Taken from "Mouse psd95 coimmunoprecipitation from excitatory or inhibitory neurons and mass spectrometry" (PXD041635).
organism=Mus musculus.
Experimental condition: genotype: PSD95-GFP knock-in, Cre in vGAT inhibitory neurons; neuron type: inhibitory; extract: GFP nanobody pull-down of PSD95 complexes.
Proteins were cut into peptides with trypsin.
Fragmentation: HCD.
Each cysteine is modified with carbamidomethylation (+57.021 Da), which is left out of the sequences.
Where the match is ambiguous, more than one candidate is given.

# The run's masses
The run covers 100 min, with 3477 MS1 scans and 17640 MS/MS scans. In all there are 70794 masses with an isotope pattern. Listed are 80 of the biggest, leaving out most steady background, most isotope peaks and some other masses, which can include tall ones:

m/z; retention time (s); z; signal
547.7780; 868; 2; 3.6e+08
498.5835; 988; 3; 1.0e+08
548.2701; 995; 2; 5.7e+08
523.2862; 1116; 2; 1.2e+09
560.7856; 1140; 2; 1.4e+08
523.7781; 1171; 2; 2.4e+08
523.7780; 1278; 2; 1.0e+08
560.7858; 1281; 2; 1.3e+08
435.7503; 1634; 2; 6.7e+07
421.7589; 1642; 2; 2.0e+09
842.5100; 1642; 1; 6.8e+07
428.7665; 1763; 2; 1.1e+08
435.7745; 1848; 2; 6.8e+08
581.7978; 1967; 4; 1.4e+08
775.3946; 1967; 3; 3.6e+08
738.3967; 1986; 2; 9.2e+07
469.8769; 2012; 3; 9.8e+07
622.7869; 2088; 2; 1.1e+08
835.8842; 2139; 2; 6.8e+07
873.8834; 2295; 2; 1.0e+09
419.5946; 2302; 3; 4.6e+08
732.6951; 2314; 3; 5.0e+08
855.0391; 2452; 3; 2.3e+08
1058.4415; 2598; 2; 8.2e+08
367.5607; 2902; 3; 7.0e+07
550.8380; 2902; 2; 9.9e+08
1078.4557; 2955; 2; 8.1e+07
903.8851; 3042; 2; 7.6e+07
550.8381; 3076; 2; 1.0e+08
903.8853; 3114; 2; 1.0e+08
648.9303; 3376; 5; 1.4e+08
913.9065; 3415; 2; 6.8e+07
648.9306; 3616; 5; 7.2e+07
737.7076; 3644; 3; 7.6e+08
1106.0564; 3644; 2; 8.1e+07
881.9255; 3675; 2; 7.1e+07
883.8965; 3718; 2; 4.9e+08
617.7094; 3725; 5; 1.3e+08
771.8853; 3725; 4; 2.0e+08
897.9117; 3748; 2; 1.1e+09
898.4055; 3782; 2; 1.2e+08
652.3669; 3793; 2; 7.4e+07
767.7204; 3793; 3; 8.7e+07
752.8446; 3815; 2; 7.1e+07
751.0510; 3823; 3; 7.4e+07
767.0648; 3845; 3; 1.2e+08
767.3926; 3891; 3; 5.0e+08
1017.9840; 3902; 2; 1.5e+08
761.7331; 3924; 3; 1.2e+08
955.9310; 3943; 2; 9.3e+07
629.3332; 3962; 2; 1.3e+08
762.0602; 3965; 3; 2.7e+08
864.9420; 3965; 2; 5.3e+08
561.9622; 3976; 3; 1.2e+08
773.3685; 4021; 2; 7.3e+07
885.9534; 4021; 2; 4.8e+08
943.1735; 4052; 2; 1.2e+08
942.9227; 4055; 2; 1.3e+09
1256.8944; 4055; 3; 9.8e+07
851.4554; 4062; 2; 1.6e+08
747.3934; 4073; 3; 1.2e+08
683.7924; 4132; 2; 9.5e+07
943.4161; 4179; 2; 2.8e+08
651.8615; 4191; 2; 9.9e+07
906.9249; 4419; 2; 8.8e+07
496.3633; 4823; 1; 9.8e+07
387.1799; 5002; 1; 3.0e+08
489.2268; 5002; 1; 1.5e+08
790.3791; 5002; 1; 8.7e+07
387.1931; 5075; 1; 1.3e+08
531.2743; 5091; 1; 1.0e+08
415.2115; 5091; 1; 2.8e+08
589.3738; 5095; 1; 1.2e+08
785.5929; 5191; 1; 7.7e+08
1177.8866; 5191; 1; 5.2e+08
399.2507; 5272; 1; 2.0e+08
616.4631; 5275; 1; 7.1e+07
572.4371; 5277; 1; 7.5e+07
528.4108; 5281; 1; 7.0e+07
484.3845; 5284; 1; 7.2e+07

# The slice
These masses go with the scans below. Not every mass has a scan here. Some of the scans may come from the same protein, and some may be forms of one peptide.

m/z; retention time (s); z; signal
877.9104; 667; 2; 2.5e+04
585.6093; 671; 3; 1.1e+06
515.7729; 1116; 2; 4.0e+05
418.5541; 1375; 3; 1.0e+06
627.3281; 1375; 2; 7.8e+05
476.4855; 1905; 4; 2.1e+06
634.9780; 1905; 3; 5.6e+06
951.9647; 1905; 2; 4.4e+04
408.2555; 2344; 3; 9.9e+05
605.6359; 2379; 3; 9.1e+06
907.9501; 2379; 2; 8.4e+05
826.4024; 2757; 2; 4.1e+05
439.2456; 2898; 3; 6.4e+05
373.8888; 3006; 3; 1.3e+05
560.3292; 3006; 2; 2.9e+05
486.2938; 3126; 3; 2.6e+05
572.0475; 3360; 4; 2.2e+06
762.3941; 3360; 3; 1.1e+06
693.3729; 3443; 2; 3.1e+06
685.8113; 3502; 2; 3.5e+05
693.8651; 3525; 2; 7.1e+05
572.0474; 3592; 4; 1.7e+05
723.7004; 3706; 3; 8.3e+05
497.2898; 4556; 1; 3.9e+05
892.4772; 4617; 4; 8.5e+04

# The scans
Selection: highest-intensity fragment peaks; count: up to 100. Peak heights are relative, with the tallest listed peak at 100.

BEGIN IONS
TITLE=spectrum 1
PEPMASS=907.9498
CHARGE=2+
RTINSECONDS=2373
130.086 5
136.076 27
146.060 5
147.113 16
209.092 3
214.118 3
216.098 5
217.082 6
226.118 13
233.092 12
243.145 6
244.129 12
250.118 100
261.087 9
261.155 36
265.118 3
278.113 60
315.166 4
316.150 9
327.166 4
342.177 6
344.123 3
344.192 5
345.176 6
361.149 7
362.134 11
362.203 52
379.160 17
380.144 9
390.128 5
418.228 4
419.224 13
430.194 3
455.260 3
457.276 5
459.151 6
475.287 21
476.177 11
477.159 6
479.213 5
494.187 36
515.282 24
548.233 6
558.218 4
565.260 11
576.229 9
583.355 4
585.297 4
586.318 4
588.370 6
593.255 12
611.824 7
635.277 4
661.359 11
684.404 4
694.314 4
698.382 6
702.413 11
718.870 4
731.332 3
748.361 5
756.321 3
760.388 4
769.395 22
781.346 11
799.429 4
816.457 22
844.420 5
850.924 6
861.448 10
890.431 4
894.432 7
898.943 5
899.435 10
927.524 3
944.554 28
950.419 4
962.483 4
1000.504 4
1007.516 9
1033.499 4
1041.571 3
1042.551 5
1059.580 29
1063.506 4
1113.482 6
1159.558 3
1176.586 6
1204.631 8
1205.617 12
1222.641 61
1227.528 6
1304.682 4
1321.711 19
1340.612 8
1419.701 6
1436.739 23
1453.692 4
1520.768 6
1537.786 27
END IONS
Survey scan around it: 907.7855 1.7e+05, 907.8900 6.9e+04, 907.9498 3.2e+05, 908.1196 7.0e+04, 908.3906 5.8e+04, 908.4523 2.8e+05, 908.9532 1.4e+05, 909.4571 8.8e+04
Call: NYTDVYDKNNLLTNK - 99%
Source protein: Guanine deaminase (Gda, Q9R111)
Fragment annotation:
147.113 → y1
261.155 → y2
362.203 → y3
475.287 → y4
588.370 → y5
702.413 → y6
816.457 → y7
944.554 → y8
1059.580 → y9
1222.641 → y10
611.824 → y10^2
1321.711 → y11
661.359 → y11^2
1436.739 → y12
718.870 → y12^2
1537.786 → y13
769.395 → y13^2
850.924 → y14^2
278.113 → b2
379.160 → b3
494.187 → b4
593.255 → b5
756.321 → b6
1113.482 → b9
1227.528 → b10
1340.612 → b11
1453.692 → b12
130.086 → y1-17
243.145 → y2-18
244.129 → y2-17
344.192 → y3-18
345.176 → y3-17
457.276 → y4-18
684.404 → y6-18
799.429 → y7-17
927.524 → y8-17
1041.571 → y9-18
1042.551 → y9-17
1204.631 → y10-18
1205.617 → y10-17
1304.682 → y11-17
1419.701 → y12-17
1520.768 → y13-17
760.388 → y13-18^2
261.087 → b2-17
361.149 → b3-18
362.134 → b3-17
476.177 → b4-18
477.159 → b4-17
576.229 → b5-17
250.118 → a2
565.260 → a5
898.943 → prec-18^2
899.435 → prec-17^2
216.098 → int. TN
217.082 → int. TD
265.118 → int. YT
316.150 → int. TDV
342.177 → int. NNL
380.144 → int. YTD
455.260 → int. NNLL
479.213 → int. YTDV
136.076 → immonium Y

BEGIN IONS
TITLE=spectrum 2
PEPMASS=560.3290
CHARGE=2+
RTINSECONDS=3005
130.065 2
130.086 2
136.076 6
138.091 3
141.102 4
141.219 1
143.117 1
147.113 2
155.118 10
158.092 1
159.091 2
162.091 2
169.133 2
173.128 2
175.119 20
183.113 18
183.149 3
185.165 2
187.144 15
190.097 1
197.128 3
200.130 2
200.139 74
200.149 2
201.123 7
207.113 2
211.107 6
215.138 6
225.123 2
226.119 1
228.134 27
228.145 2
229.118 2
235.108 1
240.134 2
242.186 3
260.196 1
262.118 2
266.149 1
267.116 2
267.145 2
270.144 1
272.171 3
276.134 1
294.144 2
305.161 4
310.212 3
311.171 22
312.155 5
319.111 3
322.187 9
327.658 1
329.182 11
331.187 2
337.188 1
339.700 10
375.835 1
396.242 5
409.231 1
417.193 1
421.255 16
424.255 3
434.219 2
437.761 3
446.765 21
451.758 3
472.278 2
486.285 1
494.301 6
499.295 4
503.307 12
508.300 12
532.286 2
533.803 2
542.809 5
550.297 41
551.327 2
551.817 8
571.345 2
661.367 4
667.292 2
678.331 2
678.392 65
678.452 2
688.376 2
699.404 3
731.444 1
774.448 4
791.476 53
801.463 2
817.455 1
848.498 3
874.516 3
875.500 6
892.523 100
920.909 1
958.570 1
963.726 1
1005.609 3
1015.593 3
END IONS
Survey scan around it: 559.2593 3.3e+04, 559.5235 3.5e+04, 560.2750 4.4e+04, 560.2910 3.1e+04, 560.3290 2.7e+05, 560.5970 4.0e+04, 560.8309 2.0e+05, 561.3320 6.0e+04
Call: NLTLKEVFR - 99%
Source protein: Guanine deaminase (Gda, Q9R111)
Fragment annotation:
175.119 → y1
322.187 → y2
421.255 → y3
550.297 → y4
678.392 → y5
339.700 → y5^2
791.476 → y6
396.242 → y6^2
892.523 → y7
446.765 → y7^2
1005.609 → y8
503.307 → y8^2
228.134 → b2
329.182 → b3
699.404 → b6
158.092 → y1-17
305.161 → y2-17
532.286 → y4-18
661.367 → y5-17
331.187 → y5-17^2
774.448 → y6-17
874.516 → y7-18
875.500 → y7-17
437.761 → y7-18^2
494.301 → y8-18^2
211.107 → b2-17
311.171 → b3-18
312.155 → b3-17
424.255 → b4-18
200.139 → a2
551.327 → prec-18^2
551.817 → prec-17^2
187.144 → int. LT-28
197.128 → int. LT-18
201.123 → int. EV-28
215.138 → int. LT
229.118 → int. EV
242.186 → int. LK
472.278 → int. TLKE

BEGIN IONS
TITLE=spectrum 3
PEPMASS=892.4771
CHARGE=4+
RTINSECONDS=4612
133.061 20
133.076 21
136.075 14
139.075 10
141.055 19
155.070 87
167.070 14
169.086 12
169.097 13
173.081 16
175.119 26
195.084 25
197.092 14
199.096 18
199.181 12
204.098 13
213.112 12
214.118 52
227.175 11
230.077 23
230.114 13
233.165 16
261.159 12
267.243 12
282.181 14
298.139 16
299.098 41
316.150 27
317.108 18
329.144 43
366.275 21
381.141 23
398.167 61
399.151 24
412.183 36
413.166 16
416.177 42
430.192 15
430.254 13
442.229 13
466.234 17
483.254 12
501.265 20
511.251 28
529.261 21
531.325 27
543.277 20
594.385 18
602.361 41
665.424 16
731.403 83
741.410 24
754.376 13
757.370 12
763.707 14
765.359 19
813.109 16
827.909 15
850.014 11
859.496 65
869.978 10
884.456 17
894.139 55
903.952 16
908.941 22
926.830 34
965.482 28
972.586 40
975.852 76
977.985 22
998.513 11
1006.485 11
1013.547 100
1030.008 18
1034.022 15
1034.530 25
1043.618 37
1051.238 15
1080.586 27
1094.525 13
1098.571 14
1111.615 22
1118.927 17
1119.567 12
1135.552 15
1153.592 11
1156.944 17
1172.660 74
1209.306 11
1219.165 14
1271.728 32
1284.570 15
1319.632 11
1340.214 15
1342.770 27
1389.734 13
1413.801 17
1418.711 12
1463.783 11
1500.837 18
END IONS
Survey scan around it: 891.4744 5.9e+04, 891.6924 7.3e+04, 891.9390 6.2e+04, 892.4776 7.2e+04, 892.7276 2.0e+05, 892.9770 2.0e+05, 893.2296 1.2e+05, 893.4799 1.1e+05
Call: VNDSILFVNEVDVREVTHSAAVEALKEAGSIVR - 99%
Source protein: Disks large homolog 4 (Dlg4, Q62108)
Fragment annotation:
175.119 → y1
531.325 → y5
602.361 → y6
731.403 → y7
859.496 → y8
430.254 → y8^2
972.586 → y9
1043.618 → y10
1172.660 → y11
1271.728 → y12
1342.770 → y13
1413.801 → y14
1500.837 → y15
869.978 → y17^2
1111.615 → y21^2
741.410 → y21^3
1340.214 → y25^2
1389.734 → y26^2
926.830 → y26^3
975.852 → y27^3
1013.547 → y28^3
1051.238 → y29^3
214.118 → b2
329.144 → b3
416.177 → b4
529.261 → b5
1034.022 → b18^2
1098.571 → b31^3
197.092 → b2-17
398.167 → b4-18
399.151 → b4-17
511.251 → b5-18
501.265 → a5
199.181 → int. IL-28
227.175 → int. IL
230.077 → int. ND
230.114 → int. SAA
233.165 → int. LF-28
261.159 → int. LF
298.139 → int. DSI-18
299.098 → int. NDS-18
316.150 → int. DSI
317.108 → int. NDS
430.192 → int. NDSI
442.229 → int. VNEV
1034.530 → b18^2 M+1

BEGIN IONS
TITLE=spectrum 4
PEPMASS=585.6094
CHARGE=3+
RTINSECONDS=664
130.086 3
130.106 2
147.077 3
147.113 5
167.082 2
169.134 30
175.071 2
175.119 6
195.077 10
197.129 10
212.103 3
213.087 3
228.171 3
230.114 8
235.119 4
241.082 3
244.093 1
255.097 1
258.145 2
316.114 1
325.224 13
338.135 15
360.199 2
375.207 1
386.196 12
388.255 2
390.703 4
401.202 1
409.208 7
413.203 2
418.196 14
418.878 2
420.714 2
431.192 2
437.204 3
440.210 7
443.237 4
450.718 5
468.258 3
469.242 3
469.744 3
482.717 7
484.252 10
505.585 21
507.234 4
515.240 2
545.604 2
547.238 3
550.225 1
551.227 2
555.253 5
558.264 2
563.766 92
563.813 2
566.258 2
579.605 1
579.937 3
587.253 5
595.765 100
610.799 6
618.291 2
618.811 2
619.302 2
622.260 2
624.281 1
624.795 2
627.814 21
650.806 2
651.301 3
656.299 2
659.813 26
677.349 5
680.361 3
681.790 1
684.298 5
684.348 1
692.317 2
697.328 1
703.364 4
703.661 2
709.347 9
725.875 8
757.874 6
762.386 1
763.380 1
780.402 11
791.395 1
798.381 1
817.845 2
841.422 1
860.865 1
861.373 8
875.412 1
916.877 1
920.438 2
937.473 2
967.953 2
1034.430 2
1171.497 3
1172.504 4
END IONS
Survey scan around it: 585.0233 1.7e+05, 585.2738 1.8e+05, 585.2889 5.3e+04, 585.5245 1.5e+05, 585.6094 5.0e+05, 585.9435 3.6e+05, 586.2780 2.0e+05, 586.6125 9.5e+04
Call: [Gln->pyro-Glu]-QEPVKPEEGRDM[Oxidation]ANR - 99%
Source protein: Transforming protein RhoA (Rhoa, Q9QUI0)
Fragment annotation:
175.119 → y1
360.199 → y3
507.234 → y4
622.260 → y5
418.196 → y7^2
482.717 → y8^2
547.238 → y9^2
595.765 → y10^2
659.813 → y11^2
709.347 → y12^2
757.874 → y13^2
505.585 → y13^3
241.082 → b2
338.135 → b3
437.204 → b4
791.395 → b7
920.438 → b8
624.795 → b11^2
443.237 → y4-64
558.264 → y5-64
386.196 → y7-64^2
450.718 → y8-64^2
515.240 → y9-64^2
1172.504 → y10-18
563.766 → y10-64^2
587.253 → y10-17^2
627.814 → y11-64^2
650.806 → y11-18^2
651.301 → y11-17^2
677.349 → y12-64^2
725.875 → y13-64^2
213.087 → a2
409.208 → a4
579.605 → prec-18^3
579.937 → prec-17^3
316.114 → int. EEG
325.224 → int. PVK
680.361 → int. PVKPEE
684.298 → int. PEEGRD

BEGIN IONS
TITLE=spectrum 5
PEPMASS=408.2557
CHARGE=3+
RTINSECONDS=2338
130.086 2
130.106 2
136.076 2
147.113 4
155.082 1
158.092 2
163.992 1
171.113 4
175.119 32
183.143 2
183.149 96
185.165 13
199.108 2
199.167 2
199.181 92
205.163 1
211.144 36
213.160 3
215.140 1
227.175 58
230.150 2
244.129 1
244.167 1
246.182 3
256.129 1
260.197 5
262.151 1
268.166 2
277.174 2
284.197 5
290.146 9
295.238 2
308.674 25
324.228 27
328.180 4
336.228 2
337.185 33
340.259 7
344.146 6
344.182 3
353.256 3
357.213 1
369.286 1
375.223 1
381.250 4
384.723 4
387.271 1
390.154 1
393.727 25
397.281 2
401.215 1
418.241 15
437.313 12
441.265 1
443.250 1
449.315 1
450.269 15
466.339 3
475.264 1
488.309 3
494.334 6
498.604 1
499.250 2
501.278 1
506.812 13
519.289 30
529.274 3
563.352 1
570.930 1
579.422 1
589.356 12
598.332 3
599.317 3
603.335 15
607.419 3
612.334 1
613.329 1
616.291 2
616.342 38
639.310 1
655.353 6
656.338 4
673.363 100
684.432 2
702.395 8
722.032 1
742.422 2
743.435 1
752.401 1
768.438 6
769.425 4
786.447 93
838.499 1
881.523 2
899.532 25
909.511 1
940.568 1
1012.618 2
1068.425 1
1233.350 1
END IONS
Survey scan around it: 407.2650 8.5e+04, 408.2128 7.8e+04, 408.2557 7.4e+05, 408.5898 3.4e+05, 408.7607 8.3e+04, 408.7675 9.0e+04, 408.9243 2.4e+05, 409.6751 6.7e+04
Call: PIIILGPTKDR - 99%
Source protein: Disks large homolog 4 (Dlg4, Q62108)
Fragment annotation:
175.119 → y1
290.146 → y2
418.241 → y3
519.289 → y4
616.342 → y5
308.674 → y5^2
673.363 → y6
337.185 → y6^2
786.447 → y7
393.727 → y7^2
899.532 → y8
450.269 → y8^2
1012.618 → y9
506.812 → y9^2
563.352 → y10^2
211.144 → b2
324.228 → b3
437.313 → b4
607.419 → b6
158.092 → y1-17
401.215 → y3-17
501.278 → y4-18
598.332 → y5-18
599.317 → y5-17
655.353 → y6-18
656.338 → y6-17
328.180 → y6-18^2
768.438 → y7-18
769.425 → y7-17
384.723 → y7-18^2
881.523 → y8-18
441.265 → y8-18^2
183.149 → a2
579.422 → a6
155.082 → int. GP
171.113 → int. LG
199.108 → int. PT
199.181 → int. II-28
227.175 → int. II
230.150 → int. TK
244.129 → int. KD
256.129 → int. GPT
268.166 → int. LGP
284.197 → int. ILG
340.259 → int. III
381.250 → int. ILGP
397.281 → int. IILG

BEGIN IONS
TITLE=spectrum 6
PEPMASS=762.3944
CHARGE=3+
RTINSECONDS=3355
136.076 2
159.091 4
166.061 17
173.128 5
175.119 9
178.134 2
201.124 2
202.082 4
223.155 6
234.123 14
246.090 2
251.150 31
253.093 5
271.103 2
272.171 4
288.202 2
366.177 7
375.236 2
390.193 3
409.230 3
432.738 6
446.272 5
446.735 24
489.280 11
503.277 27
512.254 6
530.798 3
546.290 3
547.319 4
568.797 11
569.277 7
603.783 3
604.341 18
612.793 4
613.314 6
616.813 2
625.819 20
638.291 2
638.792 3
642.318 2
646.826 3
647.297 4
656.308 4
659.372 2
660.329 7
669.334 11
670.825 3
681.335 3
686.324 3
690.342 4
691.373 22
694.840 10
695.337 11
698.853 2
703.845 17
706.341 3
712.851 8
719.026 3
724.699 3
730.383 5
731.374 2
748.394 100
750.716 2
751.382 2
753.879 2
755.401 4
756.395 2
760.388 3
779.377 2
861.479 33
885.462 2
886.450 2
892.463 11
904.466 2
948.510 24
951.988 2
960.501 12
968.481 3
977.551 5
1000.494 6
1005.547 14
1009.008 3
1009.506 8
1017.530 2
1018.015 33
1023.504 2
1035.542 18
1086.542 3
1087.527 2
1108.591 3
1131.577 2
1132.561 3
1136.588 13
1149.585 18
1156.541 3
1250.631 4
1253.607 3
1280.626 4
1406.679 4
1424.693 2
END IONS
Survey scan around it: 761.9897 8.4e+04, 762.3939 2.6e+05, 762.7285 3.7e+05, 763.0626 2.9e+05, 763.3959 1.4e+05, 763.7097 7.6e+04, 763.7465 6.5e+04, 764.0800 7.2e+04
Call: IHDLREQLMNSSLGSGTASLR - 99%
Source protein: Disks large homolog 4 (Dlg4, Q62108)
Fragment annotation:
175.119 → y1
288.202 → y2
375.236 → y3
446.272 → y4
547.319 → y5
604.341 → y6
691.373 → y7
748.394 → y8
861.479 → y9
948.510 → y10
1035.542 → y11
1149.585 → y12
1280.626 → y13
960.501 → y18^2
1018.015 → y19^2
1086.542 → y20^2
724.699 → y20^3
251.150 → b2
366.177 → b3
892.463 → b7
446.735 → b7^2
1005.547 → b8
503.277 → b8^2
1136.588 → b9
568.797 → b9^2
1250.631 → b10
625.819 → b10^2
669.334 → b11^2
1424.693 → b12
712.851 → b12^2
730.383 → y8-18
731.374 → y8-17
1017.530 → y11-18
1131.577 → y12-18
1132.561 → y12-17
951.988 → y18-17^2
1009.008 → y19-18^2
1009.506 → y19-17^2
616.813 → b10-18^2
660.329 → b11-18^2
1406.679 → b12-18
703.845 → b12-18^2
760.388 → b13-18^2
223.155 → a2
977.551 → a8
1108.591 → a9
756.395 → prec-18^3
173.128 → int. SL-28
201.124 → int. SL
202.082 → int. NS
246.090 → int. MN
253.093 → int. HD

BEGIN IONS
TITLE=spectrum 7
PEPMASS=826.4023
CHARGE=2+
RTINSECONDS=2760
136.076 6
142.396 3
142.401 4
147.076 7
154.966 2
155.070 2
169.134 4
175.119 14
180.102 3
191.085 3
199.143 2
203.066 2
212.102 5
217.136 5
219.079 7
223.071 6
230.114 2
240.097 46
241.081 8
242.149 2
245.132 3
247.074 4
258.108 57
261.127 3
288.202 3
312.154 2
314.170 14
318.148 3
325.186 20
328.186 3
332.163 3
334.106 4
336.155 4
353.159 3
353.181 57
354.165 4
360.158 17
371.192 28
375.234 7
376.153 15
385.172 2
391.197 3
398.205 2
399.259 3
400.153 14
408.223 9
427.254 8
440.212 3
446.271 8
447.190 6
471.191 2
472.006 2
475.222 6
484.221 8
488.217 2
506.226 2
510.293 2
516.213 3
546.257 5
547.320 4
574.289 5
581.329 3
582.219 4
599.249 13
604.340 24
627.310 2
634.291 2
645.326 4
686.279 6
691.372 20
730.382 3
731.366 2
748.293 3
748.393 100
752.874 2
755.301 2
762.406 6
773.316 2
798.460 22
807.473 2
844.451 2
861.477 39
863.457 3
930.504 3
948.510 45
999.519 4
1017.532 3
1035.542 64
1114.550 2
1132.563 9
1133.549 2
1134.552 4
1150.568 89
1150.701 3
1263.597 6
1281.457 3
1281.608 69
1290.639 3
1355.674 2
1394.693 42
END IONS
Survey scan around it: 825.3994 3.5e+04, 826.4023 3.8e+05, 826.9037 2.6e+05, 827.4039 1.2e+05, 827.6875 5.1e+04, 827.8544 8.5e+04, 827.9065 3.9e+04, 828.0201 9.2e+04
Relative to scan 6, the neutral mass is about 633.37 Da lighter. The peaks in common include that scan's y4, y5, y6, y7, y8, y9, y10 and y11.
Call: EQLMN[Deamidated]SSLGSGTASLR - 99%
Source protein: Disks large homolog 4 (Dlg4, Q62108)
Fragment annotation:
175.119 → y1
288.202 → y2
375.234 → y3
446.271 → y4
547.320 → y5
604.340 → y6
691.372 → y7
748.393 → y8
861.477 → y9
948.510 → y10
1035.542 → y11
1150.568 → y12
1281.608 → y13
1394.693 → y14
258.108 → b2
371.192 → b3
730.382 → y8-18
731.366 → y8-17
844.451 → y9-17
930.504 → y10-18
1017.532 → y11-18
1132.563 → y12-18
1133.549 → y12-17
1263.597 → y13-18
752.874 → y15-18^2
240.097 → b2-18
241.081 → b2-17
353.181 → b3-18
354.165 → b3-17
484.221 → b4-18
599.249 → b5-18
686.279 → b6-18
773.316 → b7-18
230.114 → a2
203.066 → int. N[Deamidated]S
217.136 → int. LM-28
219.079 → int. MN[Deamidated]-28
242.149 → int. QL
245.132 → int. LM
247.074 → int. MN[Deamidated]
334.106 → int. MN[Deamidated]S
360.158 → int. LMN[Deamidated]
447.190 → int. LMN[Deamidated]S
488.217 → int. QLMN[Deamidated]

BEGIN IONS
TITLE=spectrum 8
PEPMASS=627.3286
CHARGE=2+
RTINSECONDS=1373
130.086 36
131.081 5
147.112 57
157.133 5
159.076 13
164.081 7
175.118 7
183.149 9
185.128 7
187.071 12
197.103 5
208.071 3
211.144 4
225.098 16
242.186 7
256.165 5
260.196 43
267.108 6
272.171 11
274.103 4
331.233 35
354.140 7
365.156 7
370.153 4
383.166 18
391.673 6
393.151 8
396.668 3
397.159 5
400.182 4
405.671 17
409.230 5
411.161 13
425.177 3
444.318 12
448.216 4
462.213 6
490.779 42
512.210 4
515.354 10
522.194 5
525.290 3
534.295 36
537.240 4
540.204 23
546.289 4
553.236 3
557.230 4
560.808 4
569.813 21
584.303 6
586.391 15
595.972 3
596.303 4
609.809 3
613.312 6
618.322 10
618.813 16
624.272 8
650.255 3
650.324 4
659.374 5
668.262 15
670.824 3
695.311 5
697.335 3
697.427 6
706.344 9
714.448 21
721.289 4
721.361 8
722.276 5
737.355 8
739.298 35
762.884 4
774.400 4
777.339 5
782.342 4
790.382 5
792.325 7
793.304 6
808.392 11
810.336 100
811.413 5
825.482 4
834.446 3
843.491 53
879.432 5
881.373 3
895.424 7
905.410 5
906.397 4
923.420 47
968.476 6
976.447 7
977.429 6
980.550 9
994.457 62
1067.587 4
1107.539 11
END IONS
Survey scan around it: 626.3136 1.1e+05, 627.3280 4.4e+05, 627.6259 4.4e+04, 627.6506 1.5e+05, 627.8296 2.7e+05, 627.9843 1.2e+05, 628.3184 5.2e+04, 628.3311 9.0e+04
Call: N[Deamidated]ASHEQAAIALK - 99%
Source protein: Disks large homolog 4 (Dlg4, Q62108)
Fragment annotation:
147.112 → y1
260.196 → y2
331.233 → y3
444.318 → y4
515.354 → y5
586.391 → y6
714.448 → y7
843.491 → y8
980.550 → y9
490.779 → y9^2
1067.587 → y10
534.295 → y10^2
569.813 → y11^2
187.071 → b2
274.103 → b3
411.161 → b4
540.204 → b5
668.262 → b6
739.298 → b7
370.153 → b7^2
810.336 → b8
405.671 → b8^2
923.420 → b9
462.213 → b9^2
994.457 → b10
1107.539 → b11
130.086 → y1-17
242.186 → y2-18
697.427 → y7-17
825.482 → y8-18
525.290 → y10-18^2
560.808 → y11-18^2
393.151 → b4-18
522.194 → b5-18
650.255 → b6-18
721.289 → b7-18
722.276 → b7-17
792.325 → b8-18
793.304 → b8-17
396.668 → b8-18^2
397.159 → b8-17^2
905.410 → b9-18
906.397 → b9-17
976.447 → b10-18
977.429 → b10-17
159.076 → a2
383.166 → a4
512.210 → a5
782.342 → a8
895.424 → a9
618.322 → prec-18^2
618.813 → prec-17^2
157.133 → int. AI-28
185.128 → int. AI
197.103 → int. SH-28
225.098 → int. SH
256.165 → int. AAI
267.108 → int. HE
354.140 → int. SHE
400.182 → int. EQAA
425.177 → int. ASHE

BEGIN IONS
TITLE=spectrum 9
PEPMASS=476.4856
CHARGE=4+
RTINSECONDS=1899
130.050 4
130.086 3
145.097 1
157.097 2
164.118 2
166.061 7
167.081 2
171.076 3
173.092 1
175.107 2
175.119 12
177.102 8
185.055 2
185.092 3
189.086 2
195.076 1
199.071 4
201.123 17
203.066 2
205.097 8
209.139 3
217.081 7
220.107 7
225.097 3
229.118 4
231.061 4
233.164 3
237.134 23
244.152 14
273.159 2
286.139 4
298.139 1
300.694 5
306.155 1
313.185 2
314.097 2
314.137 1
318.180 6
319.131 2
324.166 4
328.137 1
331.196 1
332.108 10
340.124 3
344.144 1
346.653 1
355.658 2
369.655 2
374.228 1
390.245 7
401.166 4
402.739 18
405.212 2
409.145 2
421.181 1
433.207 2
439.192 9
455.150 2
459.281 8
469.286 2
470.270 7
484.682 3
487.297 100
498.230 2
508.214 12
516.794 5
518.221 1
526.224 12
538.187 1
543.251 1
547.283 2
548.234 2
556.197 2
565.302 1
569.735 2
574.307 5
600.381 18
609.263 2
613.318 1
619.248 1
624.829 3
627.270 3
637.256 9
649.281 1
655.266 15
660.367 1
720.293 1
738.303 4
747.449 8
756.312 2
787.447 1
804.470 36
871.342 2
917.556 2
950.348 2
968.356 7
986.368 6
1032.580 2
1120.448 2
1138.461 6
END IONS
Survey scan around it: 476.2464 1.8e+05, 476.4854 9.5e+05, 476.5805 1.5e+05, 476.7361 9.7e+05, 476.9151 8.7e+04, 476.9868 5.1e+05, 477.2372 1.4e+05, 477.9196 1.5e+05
Call: VHSDSETDDIGFIPSKR - 99%
Source protein: Disks large homolog 4 (Dlg4, Q62108)
Fragment annotation:
175.119 → y1
390.245 → y3
487.297 → y4
244.152 → y4^2
600.381 → y5
300.694 → y5^2
747.449 → y6
374.228 → y6^2
804.470 → y7
402.739 → y7^2
917.556 → y8
459.281 → y8^2
1032.580 → y9
516.794 → y9^2
574.307 → y10^2
624.829 → y11^2
237.134 → b2
324.166 → b3
439.192 → b4
526.224 → b5
655.266 → b6
328.137 → b6^2
756.312 → b7
871.342 → b8
986.368 → b9
469.286 → y4-18
470.270 → y4-17
787.447 → y7-17
565.302 → y10-18^2
306.155 → b3-18
421.181 → b4-18
508.214 → b5-18
637.256 → b6-18
319.131 → b6-18^2
738.303 → b7-18
369.655 → b7-18^2
968.356 → b9-18
484.682 → b9-18^2
1138.461 → b11-18
569.735 → b11-18^2
209.139 → a2
498.230 → a5
627.270 → a6
157.097 → int. PS-28
167.081 → int. PS-18
177.102 → int. GF-28
185.055 → int. SD-18
185.092 → int. PS
189.086 → int. SE-28
199.071 → int. SE-18
201.123 → int. DI-28
203.066 → int. SD
205.097 → int. GF
217.081 → int. SE
225.097 → int. HS
229.118 → int. DI
231.061 → int. DD
286.139 → int. DIG
313.185 → int. PSK
314.097 → int. DSE-18
318.180 → int. IGF
332.108 → int. DSE
340.124 → int. HSD
344.144 → int. DDI
401.166 → int. DDIG
433.207 → int. DIGF

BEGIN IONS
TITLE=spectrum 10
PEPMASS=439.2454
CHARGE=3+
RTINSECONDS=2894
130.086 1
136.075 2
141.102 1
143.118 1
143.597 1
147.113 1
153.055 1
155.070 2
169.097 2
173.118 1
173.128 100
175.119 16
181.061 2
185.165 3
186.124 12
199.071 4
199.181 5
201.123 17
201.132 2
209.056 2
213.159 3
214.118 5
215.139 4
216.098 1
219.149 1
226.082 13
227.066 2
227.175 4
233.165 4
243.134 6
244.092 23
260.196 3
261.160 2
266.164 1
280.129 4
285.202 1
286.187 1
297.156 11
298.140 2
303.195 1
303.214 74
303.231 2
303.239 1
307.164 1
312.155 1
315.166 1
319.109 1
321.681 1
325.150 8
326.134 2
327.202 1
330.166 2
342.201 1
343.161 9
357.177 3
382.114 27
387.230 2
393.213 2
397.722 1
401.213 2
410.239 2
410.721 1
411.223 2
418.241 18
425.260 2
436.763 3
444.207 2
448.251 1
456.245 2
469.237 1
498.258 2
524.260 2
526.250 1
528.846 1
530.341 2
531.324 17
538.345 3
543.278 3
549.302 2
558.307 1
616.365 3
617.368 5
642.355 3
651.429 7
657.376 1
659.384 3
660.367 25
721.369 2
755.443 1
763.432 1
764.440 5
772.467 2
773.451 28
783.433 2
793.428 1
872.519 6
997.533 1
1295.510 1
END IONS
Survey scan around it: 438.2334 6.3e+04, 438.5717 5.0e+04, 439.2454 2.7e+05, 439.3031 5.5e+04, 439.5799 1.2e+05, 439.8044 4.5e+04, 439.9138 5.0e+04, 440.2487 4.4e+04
Call: SLENVLEIN[Deamidated]KR - 99%
Source protein: Disks large homolog 4 (Dlg4, Q62108)
Fragment annotation:
175.119 → y1
303.214 → y2
418.241 → y3
531.324 → y4
266.164 → y4^2
660.367 → y5
773.451 → y6
387.230 → y6^2
872.519 → y7
436.763 → y7^2
558.307 → y9^2
201.123 → b2
330.166 → b3
444.207 → b4
543.278 → b5
285.202 → y2-18
286.187 → y2-17
143.597 → y2-17^2
401.213 → y3-17
642.355 → y5-18
321.681 → y5-18^2
755.443 → y6-18
549.302 → y9-18^2
312.155 → b3-18
526.250 → b5-17
173.128 → a2
185.165 → int. VL-28
186.124 → int. NV-28
213.159 → int. VL
214.118 → int. NV
215.139 → int. LE-28
216.098 → int. EN-28
226.082 → int. EN-18
243.134 → int. LE
244.092 → int. EN
325.150 → int. ENV-18
327.202 → int. NVL
342.201 → int. VLE
343.161 → int. ENV
357.177 → int. LEN
456.245 → int. LENV

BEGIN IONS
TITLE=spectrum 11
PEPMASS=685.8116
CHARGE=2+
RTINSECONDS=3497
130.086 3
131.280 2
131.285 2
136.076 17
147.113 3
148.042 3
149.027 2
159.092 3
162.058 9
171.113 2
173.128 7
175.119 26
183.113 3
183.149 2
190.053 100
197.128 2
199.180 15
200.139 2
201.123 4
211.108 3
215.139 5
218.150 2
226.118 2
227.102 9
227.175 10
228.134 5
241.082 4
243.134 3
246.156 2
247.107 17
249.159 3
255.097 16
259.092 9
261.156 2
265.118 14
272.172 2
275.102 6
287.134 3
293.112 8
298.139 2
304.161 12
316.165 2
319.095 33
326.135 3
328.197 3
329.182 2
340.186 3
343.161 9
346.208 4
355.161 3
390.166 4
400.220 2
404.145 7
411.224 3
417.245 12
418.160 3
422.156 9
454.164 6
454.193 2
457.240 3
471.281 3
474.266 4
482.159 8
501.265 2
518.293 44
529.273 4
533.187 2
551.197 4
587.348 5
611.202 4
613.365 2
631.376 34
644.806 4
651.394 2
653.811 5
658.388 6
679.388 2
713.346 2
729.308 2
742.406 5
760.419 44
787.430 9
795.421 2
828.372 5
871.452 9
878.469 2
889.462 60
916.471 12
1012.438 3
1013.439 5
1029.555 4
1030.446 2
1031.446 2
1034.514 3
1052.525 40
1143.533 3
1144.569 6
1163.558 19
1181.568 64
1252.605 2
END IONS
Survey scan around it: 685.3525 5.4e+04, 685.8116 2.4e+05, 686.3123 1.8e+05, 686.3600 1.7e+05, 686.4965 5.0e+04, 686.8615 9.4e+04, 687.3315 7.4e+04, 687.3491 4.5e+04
Call: [Acetyl]-M[Oxidation]EYEEITLER - 99%
Source protein: Disks large homolog 4 (Dlg4, Q62108)
Fragment annotation:
175.119 → y1
304.161 → y2
417.245 → y3
518.293 → y4
631.376 → y5
760.419 → y6
889.462 → y7
1052.525 → y8
1181.568 → y9
190.053 → b1
319.095 → b2
482.159 → b3
611.202 → b4
287.134 → y2-17
400.220 → y3-17
501.265 → y4-17
613.365 → y5-18
742.406 → y6-18
871.452 → y7-18
1034.514 → y8-18
1163.558 → y9-18
255.097 → b2-64
418.160 → b3-64
162.058 → a1
454.164 → a3
653.811 → prec-64^2
197.128 → int. IT-18
215.139 → int. IT
241.082 → int. EE-18
243.134 → int. EI
259.092 → int. EE
265.118 → int. EY-28
275.102 → int. EY-18
293.112 → int. EY
404.145 → int. EYE-18
422.156 → int. EYE
551.197 → int. EYEE
136.076 → immonium Y
Probably mixed in: LNDLEEALQQAK/2 at m/z 686.36, with y1 147.113, y2 218.150, b2 228.134, b3 343.161, y3 346.208, y4 474.266, y5 587.348, y6 658.388, y7 787.430, y8 916.471, y9 1029.555

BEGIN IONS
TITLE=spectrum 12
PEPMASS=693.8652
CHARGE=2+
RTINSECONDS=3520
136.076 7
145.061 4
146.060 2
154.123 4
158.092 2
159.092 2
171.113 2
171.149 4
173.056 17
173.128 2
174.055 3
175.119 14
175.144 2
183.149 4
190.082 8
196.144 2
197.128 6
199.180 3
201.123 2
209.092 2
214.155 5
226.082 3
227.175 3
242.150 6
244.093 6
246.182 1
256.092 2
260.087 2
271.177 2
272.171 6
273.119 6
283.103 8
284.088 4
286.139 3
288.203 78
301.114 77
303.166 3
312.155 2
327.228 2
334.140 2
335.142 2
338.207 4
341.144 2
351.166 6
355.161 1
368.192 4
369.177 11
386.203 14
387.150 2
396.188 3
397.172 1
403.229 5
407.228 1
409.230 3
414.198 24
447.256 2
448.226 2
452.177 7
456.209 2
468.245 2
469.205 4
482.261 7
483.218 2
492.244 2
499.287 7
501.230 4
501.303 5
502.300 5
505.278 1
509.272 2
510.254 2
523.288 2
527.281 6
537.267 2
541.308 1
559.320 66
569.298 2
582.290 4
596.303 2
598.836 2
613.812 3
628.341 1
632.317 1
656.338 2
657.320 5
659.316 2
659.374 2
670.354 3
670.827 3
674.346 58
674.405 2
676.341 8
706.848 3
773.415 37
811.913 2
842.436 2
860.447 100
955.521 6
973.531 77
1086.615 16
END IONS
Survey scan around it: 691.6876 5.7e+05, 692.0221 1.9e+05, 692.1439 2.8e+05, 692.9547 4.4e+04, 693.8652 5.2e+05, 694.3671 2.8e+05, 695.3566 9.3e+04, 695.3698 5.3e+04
Call: GDQILSVN[Deamidated]GVDLR - 99%
Source protein: Disks large homolog 4 (Dlg4, Q62108)
Fragment annotation:
175.119 → y1
288.203 → y2
403.229 → y3
502.300 → y4
559.320 → y5
674.346 → y6
773.415 → y7
860.447 → y8
973.531 → y9
1086.615 → y10
173.056 → b2
301.114 → b3
414.198 → b4
527.281 → b5
158.092 → y1-17
271.177 → y2-17
386.203 → y3-17
541.308 → y5-18
656.338 → y6-18
657.320 → y6-17
842.436 → y8-18
955.521 → y9-18
598.836 → y11-18^2
283.103 → b3-18
284.088 → b3-17
396.188 → b4-18
397.172 → b4-17
509.272 → b5-18
510.254 → b5-17
596.303 → b6-18
145.061 → a2
273.119 → a3
499.287 → a5
173.128 → int. LS-28
199.180 → int. IL-28
201.123 → int. LS
214.155 → int. QI-28
227.175 → int. IL
242.150 → int. QI
244.093 → int. DQ
387.150 → int. N[Deamidated]GVD

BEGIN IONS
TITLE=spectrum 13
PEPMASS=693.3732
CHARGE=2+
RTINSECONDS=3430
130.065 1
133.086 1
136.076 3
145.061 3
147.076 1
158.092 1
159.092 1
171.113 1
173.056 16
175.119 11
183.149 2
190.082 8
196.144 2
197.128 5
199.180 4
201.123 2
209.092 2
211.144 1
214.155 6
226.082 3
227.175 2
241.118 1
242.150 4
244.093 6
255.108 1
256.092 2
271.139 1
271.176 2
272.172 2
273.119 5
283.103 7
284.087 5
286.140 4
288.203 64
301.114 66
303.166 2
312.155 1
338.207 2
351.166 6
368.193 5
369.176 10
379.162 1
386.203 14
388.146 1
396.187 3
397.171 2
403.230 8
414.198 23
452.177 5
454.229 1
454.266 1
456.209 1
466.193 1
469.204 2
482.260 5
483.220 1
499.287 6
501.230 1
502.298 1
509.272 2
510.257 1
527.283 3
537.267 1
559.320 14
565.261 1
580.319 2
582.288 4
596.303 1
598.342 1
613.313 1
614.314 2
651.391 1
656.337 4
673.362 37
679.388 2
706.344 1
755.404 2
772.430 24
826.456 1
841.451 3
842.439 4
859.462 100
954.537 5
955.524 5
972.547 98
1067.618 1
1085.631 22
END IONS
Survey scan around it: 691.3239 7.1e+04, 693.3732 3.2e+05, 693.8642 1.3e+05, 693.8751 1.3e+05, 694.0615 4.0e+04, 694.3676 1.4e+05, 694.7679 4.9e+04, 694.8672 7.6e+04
Compared with scan 12, the neutral mass is about 0.98 Da lighter. Recurring here: scan 12's b3, b4, b5, y1, y2, y3, y4 and y5. Shifted by that mass: scan 12's y6 to 673.362, y7 to 772.430, y8 to 859.462, y9 to 972.547, y10 to 1085.631.
Call: GDQILSVNGVDLR - 99%
Source protein: Disks large homolog 4 (Dlg4, Q62108)
Fragment annotation:
175.119 → y1
288.203 → y2
403.230 → y3
502.298 → y4
559.320 → y5
673.362 → y6
772.430 → y7
859.462 → y8
972.547 → y9
1085.631 → y10
173.056 → b2
301.114 → b3
414.198 → b4
527.283 → b5
614.314 → b6
158.092 → y1-17
271.176 → y2-17
386.203 → y3-17
656.337 → y6-17
755.404 → y7-17
841.451 → y8-18
842.439 → y8-17
954.537 → y9-18
955.524 → y9-17
1067.618 → y10-18
598.342 → y11-18^2
283.103 → b3-18
284.087 → b3-17
396.187 → b4-18
397.171 → b4-17
509.272 → b5-18
510.257 → b5-17
596.303 → b6-18
145.061 → a2
273.119 → a3
499.287 → a5
199.180 → int. IL-28
201.123 → int. LS
214.155 → int. QI-28
227.175 → int. IL
242.150 → int. QI
244.093 → int. DQ
271.139 → int. VNG

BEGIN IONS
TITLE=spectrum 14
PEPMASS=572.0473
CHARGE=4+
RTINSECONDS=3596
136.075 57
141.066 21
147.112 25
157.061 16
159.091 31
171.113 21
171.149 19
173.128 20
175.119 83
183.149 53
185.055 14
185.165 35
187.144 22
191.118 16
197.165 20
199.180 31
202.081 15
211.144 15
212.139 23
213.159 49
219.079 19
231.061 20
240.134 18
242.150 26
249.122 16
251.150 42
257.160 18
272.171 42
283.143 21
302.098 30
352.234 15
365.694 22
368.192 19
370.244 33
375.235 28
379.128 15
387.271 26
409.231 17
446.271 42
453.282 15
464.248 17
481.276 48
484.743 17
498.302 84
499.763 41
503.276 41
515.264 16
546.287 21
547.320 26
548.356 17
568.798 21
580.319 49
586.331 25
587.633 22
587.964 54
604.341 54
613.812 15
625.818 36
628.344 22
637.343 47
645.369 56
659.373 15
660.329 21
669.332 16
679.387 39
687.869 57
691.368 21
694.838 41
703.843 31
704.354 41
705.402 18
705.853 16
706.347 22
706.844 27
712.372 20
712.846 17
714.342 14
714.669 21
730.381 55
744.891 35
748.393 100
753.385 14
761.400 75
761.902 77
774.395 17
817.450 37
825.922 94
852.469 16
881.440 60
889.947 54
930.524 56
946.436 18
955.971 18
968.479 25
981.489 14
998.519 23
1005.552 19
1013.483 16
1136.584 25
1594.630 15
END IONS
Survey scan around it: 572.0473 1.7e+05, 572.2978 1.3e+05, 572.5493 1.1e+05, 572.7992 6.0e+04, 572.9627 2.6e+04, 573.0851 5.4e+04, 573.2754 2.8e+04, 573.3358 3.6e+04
Same neutral mass as scan 6, at another charge, but 4 min later. The peaks in common include scan 6's b12^2, y1, y3, y4, y5, y6, y7 and y8.
Call: IHDLREQLMNSSLGSGTASLR - 99%
Source protein: Disks large homolog 4 (Dlg4, Q62108)
Fragment annotation:
175.119 → y1
375.235 → y3
446.271 → y4
547.320 → y5
604.341 → y6
691.368 → y7
748.393 → y8
251.150 → b2
240.134 → b4^2
1005.552 → b8
503.276 → b8^2
1136.584 → b9
568.798 → b9^2
625.818 → b10^2
669.332 → b11^2
712.846 → b12^2
955.971 → b18^2
704.354 → b20^3
586.331 → y6-18
730.381 → y8-18
365.694 → y8-18^2
660.329 → b11-18^2
703.843 → b12-18^2
202.081 → int. GSG

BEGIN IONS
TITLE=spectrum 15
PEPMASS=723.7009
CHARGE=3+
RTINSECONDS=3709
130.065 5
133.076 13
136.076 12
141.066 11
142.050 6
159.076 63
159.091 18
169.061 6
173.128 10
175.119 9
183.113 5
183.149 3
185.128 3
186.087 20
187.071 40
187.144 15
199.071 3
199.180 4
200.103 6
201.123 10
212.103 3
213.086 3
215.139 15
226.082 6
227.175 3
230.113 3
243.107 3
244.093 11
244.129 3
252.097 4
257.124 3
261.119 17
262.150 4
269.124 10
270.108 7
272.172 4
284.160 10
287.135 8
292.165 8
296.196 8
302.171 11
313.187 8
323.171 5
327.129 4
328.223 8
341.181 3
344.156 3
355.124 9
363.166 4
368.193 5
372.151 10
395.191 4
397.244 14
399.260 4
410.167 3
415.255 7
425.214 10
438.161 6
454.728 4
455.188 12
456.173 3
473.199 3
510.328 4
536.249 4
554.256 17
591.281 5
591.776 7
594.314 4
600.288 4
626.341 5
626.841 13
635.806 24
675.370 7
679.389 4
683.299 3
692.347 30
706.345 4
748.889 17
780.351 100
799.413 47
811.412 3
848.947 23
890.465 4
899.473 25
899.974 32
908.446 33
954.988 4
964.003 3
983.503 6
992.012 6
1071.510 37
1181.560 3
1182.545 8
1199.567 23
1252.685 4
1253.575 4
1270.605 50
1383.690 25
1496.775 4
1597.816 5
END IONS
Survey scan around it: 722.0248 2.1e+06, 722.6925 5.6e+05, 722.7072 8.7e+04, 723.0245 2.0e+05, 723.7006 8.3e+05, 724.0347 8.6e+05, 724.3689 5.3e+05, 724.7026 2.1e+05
Call: N[Deamidated]AGQTVTIIAQYKPEEYSR - 75% / NAGQ[Deamidated]TVTIIAQYKPEEYSR - 15%
Too few site-determining ions to place the modification firmly.
Source protein: Disks large homolog 4 (Dlg4, Q62108)
Fragment annotation for the leading candidate:
175.119 → y1
262.150 → y2
425.214 → y3
554.256 → y4
683.299 → y5
780.351 → y6
908.446 → y7
454.728 → y7^2
1071.510 → y8
1199.567 → y9
600.288 → y9^2
1270.605 → y10
635.806 → y10^2
1383.690 → y11
692.347 → y11^2
1496.775 → y12
748.889 → y12^2
1597.816 → y13
799.413 → y13^2
848.947 → y14^2
992.012 → y17^2
187.071 → b2
244.093 → b3
372.151 → b4
473.199 → b5
536.249 → y4-18
1181.560 → y9-18
1182.545 → y9-17
591.281 → y9-18^2
591.776 → y9-17^2
1253.575 → y10-17
890.465 → y15-18^2
954.988 → y16-17^2
983.503 → y17-17^2
169.061 → b2-18
226.082 → b3-18
355.124 → b4-17
455.188 → b5-18
456.173 → b5-17
159.076 → a2
344.156 → a4
173.128 → int. TV-28
183.113 → int. TV-18
185.128 → int. IA
186.087 → int. GQ
187.144 → int. TI-28
199.180 → int. II-28
200.103 → int. AQ
201.123 → int. TV
212.103 → int. QT-18
215.139 → int. TI
227.175 → int. II
230.113 → int. QT
257.124 → int. AGQ
269.124 → int. GQT-18
284.160 → int. TVT-18
287.135 → int. GQT
292.165 → int. YK
302.171 → int. TVT
313.187 → int. IAQ
328.223 → int. TII
363.166 → int. AQY
399.260 → int. TIIA
415.255 → int. TVTI
136.076 → immonium Y

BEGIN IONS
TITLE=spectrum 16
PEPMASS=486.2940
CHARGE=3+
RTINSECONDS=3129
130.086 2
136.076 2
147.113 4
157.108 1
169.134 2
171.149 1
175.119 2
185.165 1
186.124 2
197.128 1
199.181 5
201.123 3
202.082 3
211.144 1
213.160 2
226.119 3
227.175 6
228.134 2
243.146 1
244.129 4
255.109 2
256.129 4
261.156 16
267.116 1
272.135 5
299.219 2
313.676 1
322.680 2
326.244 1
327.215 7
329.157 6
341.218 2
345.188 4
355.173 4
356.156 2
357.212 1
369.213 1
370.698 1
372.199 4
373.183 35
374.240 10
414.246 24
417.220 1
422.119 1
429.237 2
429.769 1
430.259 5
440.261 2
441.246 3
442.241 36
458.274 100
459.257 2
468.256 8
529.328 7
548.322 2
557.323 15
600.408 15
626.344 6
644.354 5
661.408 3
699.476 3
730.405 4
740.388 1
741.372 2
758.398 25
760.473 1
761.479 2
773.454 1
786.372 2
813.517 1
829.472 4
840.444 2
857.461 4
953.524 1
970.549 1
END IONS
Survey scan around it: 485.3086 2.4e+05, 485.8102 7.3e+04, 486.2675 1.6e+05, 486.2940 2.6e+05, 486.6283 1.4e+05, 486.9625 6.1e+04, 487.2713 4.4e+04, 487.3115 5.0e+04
Call: RAVMVSNVLLINK - 99%
Source protein: Guanine deaminase (Gda, Q9R111)
Fragment annotation:
147.113 → y1
261.156 → y2
374.240 → y3
600.408 → y5
699.476 → y6
813.517 → y7
327.215 → b3
557.323 → b5
644.354 → b6
322.680 → b6^2
758.398 → b7
857.461 → b8
429.237 → b8^2
970.549 → b9
130.086 → y1-17
243.146 → y2-18
244.129 → y2-17
357.212 → y3-17
626.344 → b6-18
313.676 → b6-18^2
740.388 → b7-18
741.372 → b7-17
370.698 → b7-18^2
840.444 → b8-17
953.524 → b9-17
299.219 → a3
529.328 → a5
730.405 → a7
829.472 → a8
326.244 → int. VLL
341.218 → int. LIN

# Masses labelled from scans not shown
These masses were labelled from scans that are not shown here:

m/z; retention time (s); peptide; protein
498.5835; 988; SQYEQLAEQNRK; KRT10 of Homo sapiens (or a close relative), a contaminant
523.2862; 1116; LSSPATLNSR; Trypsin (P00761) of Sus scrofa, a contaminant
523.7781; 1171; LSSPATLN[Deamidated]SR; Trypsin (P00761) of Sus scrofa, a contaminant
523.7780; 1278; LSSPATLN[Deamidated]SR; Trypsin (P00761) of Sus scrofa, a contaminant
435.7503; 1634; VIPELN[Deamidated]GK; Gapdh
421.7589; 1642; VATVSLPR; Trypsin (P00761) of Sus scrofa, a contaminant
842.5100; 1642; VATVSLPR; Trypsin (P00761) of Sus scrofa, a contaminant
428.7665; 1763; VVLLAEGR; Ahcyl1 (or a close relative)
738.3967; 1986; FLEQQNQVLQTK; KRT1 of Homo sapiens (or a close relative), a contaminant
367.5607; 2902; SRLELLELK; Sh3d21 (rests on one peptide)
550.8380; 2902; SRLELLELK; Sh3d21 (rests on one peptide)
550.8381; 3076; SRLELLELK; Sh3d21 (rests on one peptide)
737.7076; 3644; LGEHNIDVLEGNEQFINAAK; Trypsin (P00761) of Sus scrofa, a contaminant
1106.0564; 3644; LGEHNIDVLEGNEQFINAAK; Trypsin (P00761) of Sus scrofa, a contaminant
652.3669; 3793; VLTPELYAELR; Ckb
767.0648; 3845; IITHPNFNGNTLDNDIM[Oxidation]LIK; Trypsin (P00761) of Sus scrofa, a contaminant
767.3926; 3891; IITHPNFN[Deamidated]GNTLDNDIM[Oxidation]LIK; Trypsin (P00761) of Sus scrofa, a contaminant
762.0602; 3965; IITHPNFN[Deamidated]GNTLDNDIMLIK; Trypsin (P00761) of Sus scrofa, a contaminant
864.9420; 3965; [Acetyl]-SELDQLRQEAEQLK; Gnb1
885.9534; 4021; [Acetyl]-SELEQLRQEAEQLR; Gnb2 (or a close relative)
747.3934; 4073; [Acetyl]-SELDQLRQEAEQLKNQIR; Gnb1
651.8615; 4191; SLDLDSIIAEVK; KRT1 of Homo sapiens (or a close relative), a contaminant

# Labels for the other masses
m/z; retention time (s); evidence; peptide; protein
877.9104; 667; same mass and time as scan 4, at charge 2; [Gln->pyro-Glu]-QEPVKPEEGRDM[Oxidation]ANR; Rhoa
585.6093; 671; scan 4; [Gln->pyro-Glu]-QEPVKPEEGRDM[Oxidation]ANR; Rhoa
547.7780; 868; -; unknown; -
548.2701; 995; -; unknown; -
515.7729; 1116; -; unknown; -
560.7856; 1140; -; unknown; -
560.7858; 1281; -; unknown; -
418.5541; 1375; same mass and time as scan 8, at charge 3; N[Deamidated]ASHEQAAIALK; Dlg4
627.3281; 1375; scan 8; N[Deamidated]ASHEQAAIALK; Dlg4
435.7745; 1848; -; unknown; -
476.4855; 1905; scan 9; VHSDSETDDIGFIPSKR; Dlg4
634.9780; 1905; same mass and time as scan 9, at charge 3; VHSDSETDDIGFIPSKR; Dlg4
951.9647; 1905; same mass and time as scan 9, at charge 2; VHSDSETDDIGFIPSKR; Dlg4
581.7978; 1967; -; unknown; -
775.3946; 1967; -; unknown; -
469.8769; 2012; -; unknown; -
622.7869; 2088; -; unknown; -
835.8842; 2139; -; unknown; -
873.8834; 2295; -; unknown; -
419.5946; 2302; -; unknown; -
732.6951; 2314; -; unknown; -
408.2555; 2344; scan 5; PIIILGPTKDR; Dlg4
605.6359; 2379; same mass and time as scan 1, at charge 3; NYTDVYDKNNLLTNK; Gda
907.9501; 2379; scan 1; NYTDVYDKNNLLTNK; Gda
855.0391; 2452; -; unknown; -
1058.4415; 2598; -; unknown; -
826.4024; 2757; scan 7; EQLMN[Deamidated]SSLGSGTASLR; Dlg4
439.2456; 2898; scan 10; SLENVLEIN[Deamidated]KR; Dlg4
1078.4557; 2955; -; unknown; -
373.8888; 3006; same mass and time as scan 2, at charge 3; NLTLKEVFR; Gda
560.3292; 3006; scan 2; NLTLKEVFR; Gda
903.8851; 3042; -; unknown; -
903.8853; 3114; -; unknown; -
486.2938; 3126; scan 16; RAVMVSNVLLINK; Gda
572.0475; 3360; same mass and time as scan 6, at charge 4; IHDLREQLMNSSLGSGTASLR; Dlg4
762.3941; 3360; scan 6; IHDLREQLMNSSLGSGTASLR; Dlg4
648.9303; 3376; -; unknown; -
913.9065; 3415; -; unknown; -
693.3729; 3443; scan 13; GDQILSVNGVDLR; Dlg4
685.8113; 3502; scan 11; [Acetyl]-M[Oxidation]EYEEITLER; Dlg4
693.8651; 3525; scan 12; GDQILSVN[Deamidated]GVDLR; Dlg4
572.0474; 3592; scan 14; IHDLREQLMNSSLGSGTASLR; Dlg4
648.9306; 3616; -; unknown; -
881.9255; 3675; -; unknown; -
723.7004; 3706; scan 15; N[Deamidated]AGQTVTIIAQYKPEEYSR (site uncertain); Dlg4
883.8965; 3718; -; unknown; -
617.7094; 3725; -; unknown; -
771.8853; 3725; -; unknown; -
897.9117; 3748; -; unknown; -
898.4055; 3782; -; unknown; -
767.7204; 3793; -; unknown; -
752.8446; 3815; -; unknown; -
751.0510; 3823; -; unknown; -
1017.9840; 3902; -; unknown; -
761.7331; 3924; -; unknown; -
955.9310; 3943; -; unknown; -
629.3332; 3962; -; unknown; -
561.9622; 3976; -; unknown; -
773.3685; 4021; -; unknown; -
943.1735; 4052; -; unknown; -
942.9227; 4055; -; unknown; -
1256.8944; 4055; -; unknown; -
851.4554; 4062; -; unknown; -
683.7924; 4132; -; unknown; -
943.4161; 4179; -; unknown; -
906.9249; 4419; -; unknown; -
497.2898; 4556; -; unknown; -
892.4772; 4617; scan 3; VNDSILFVNEVDVREVTHSAAVEALKEAGSIVR; Dlg4
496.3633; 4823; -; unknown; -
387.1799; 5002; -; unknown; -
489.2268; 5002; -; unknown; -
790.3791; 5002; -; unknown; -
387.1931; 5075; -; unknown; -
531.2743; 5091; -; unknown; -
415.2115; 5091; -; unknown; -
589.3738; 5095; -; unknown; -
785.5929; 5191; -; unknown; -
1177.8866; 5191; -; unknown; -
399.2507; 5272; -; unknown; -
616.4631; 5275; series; likely an ethoxylated polymer, one of a series with steps of C2H4O; -
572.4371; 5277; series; likely an ethoxylated polymer, one of a series with steps of C2H4O; -
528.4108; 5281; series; likely an ethoxylated polymer, one of a series with steps of C2H4O; -
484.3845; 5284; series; likely an ethoxylated polymer, one of a series with steps of C2H4O; -

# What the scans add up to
- Scans 1, 2 and 16: 3 peptides of Guanine deaminase (Gda, Q9R111). These scans cover residues 260-274, 345-357 and 362-370 of its 454 residues.
- Scans 3, 5, 6, 7, 8, 9, 10, 11, 12, 13, 14 and 15: 10 peptides of Disks large homolog 4 (Dlg4, Q62108). These scans cover residues 61-70, 113-145, 356-399, 404-424, 476-492, 536-546 and 654-664 of its 724 residues.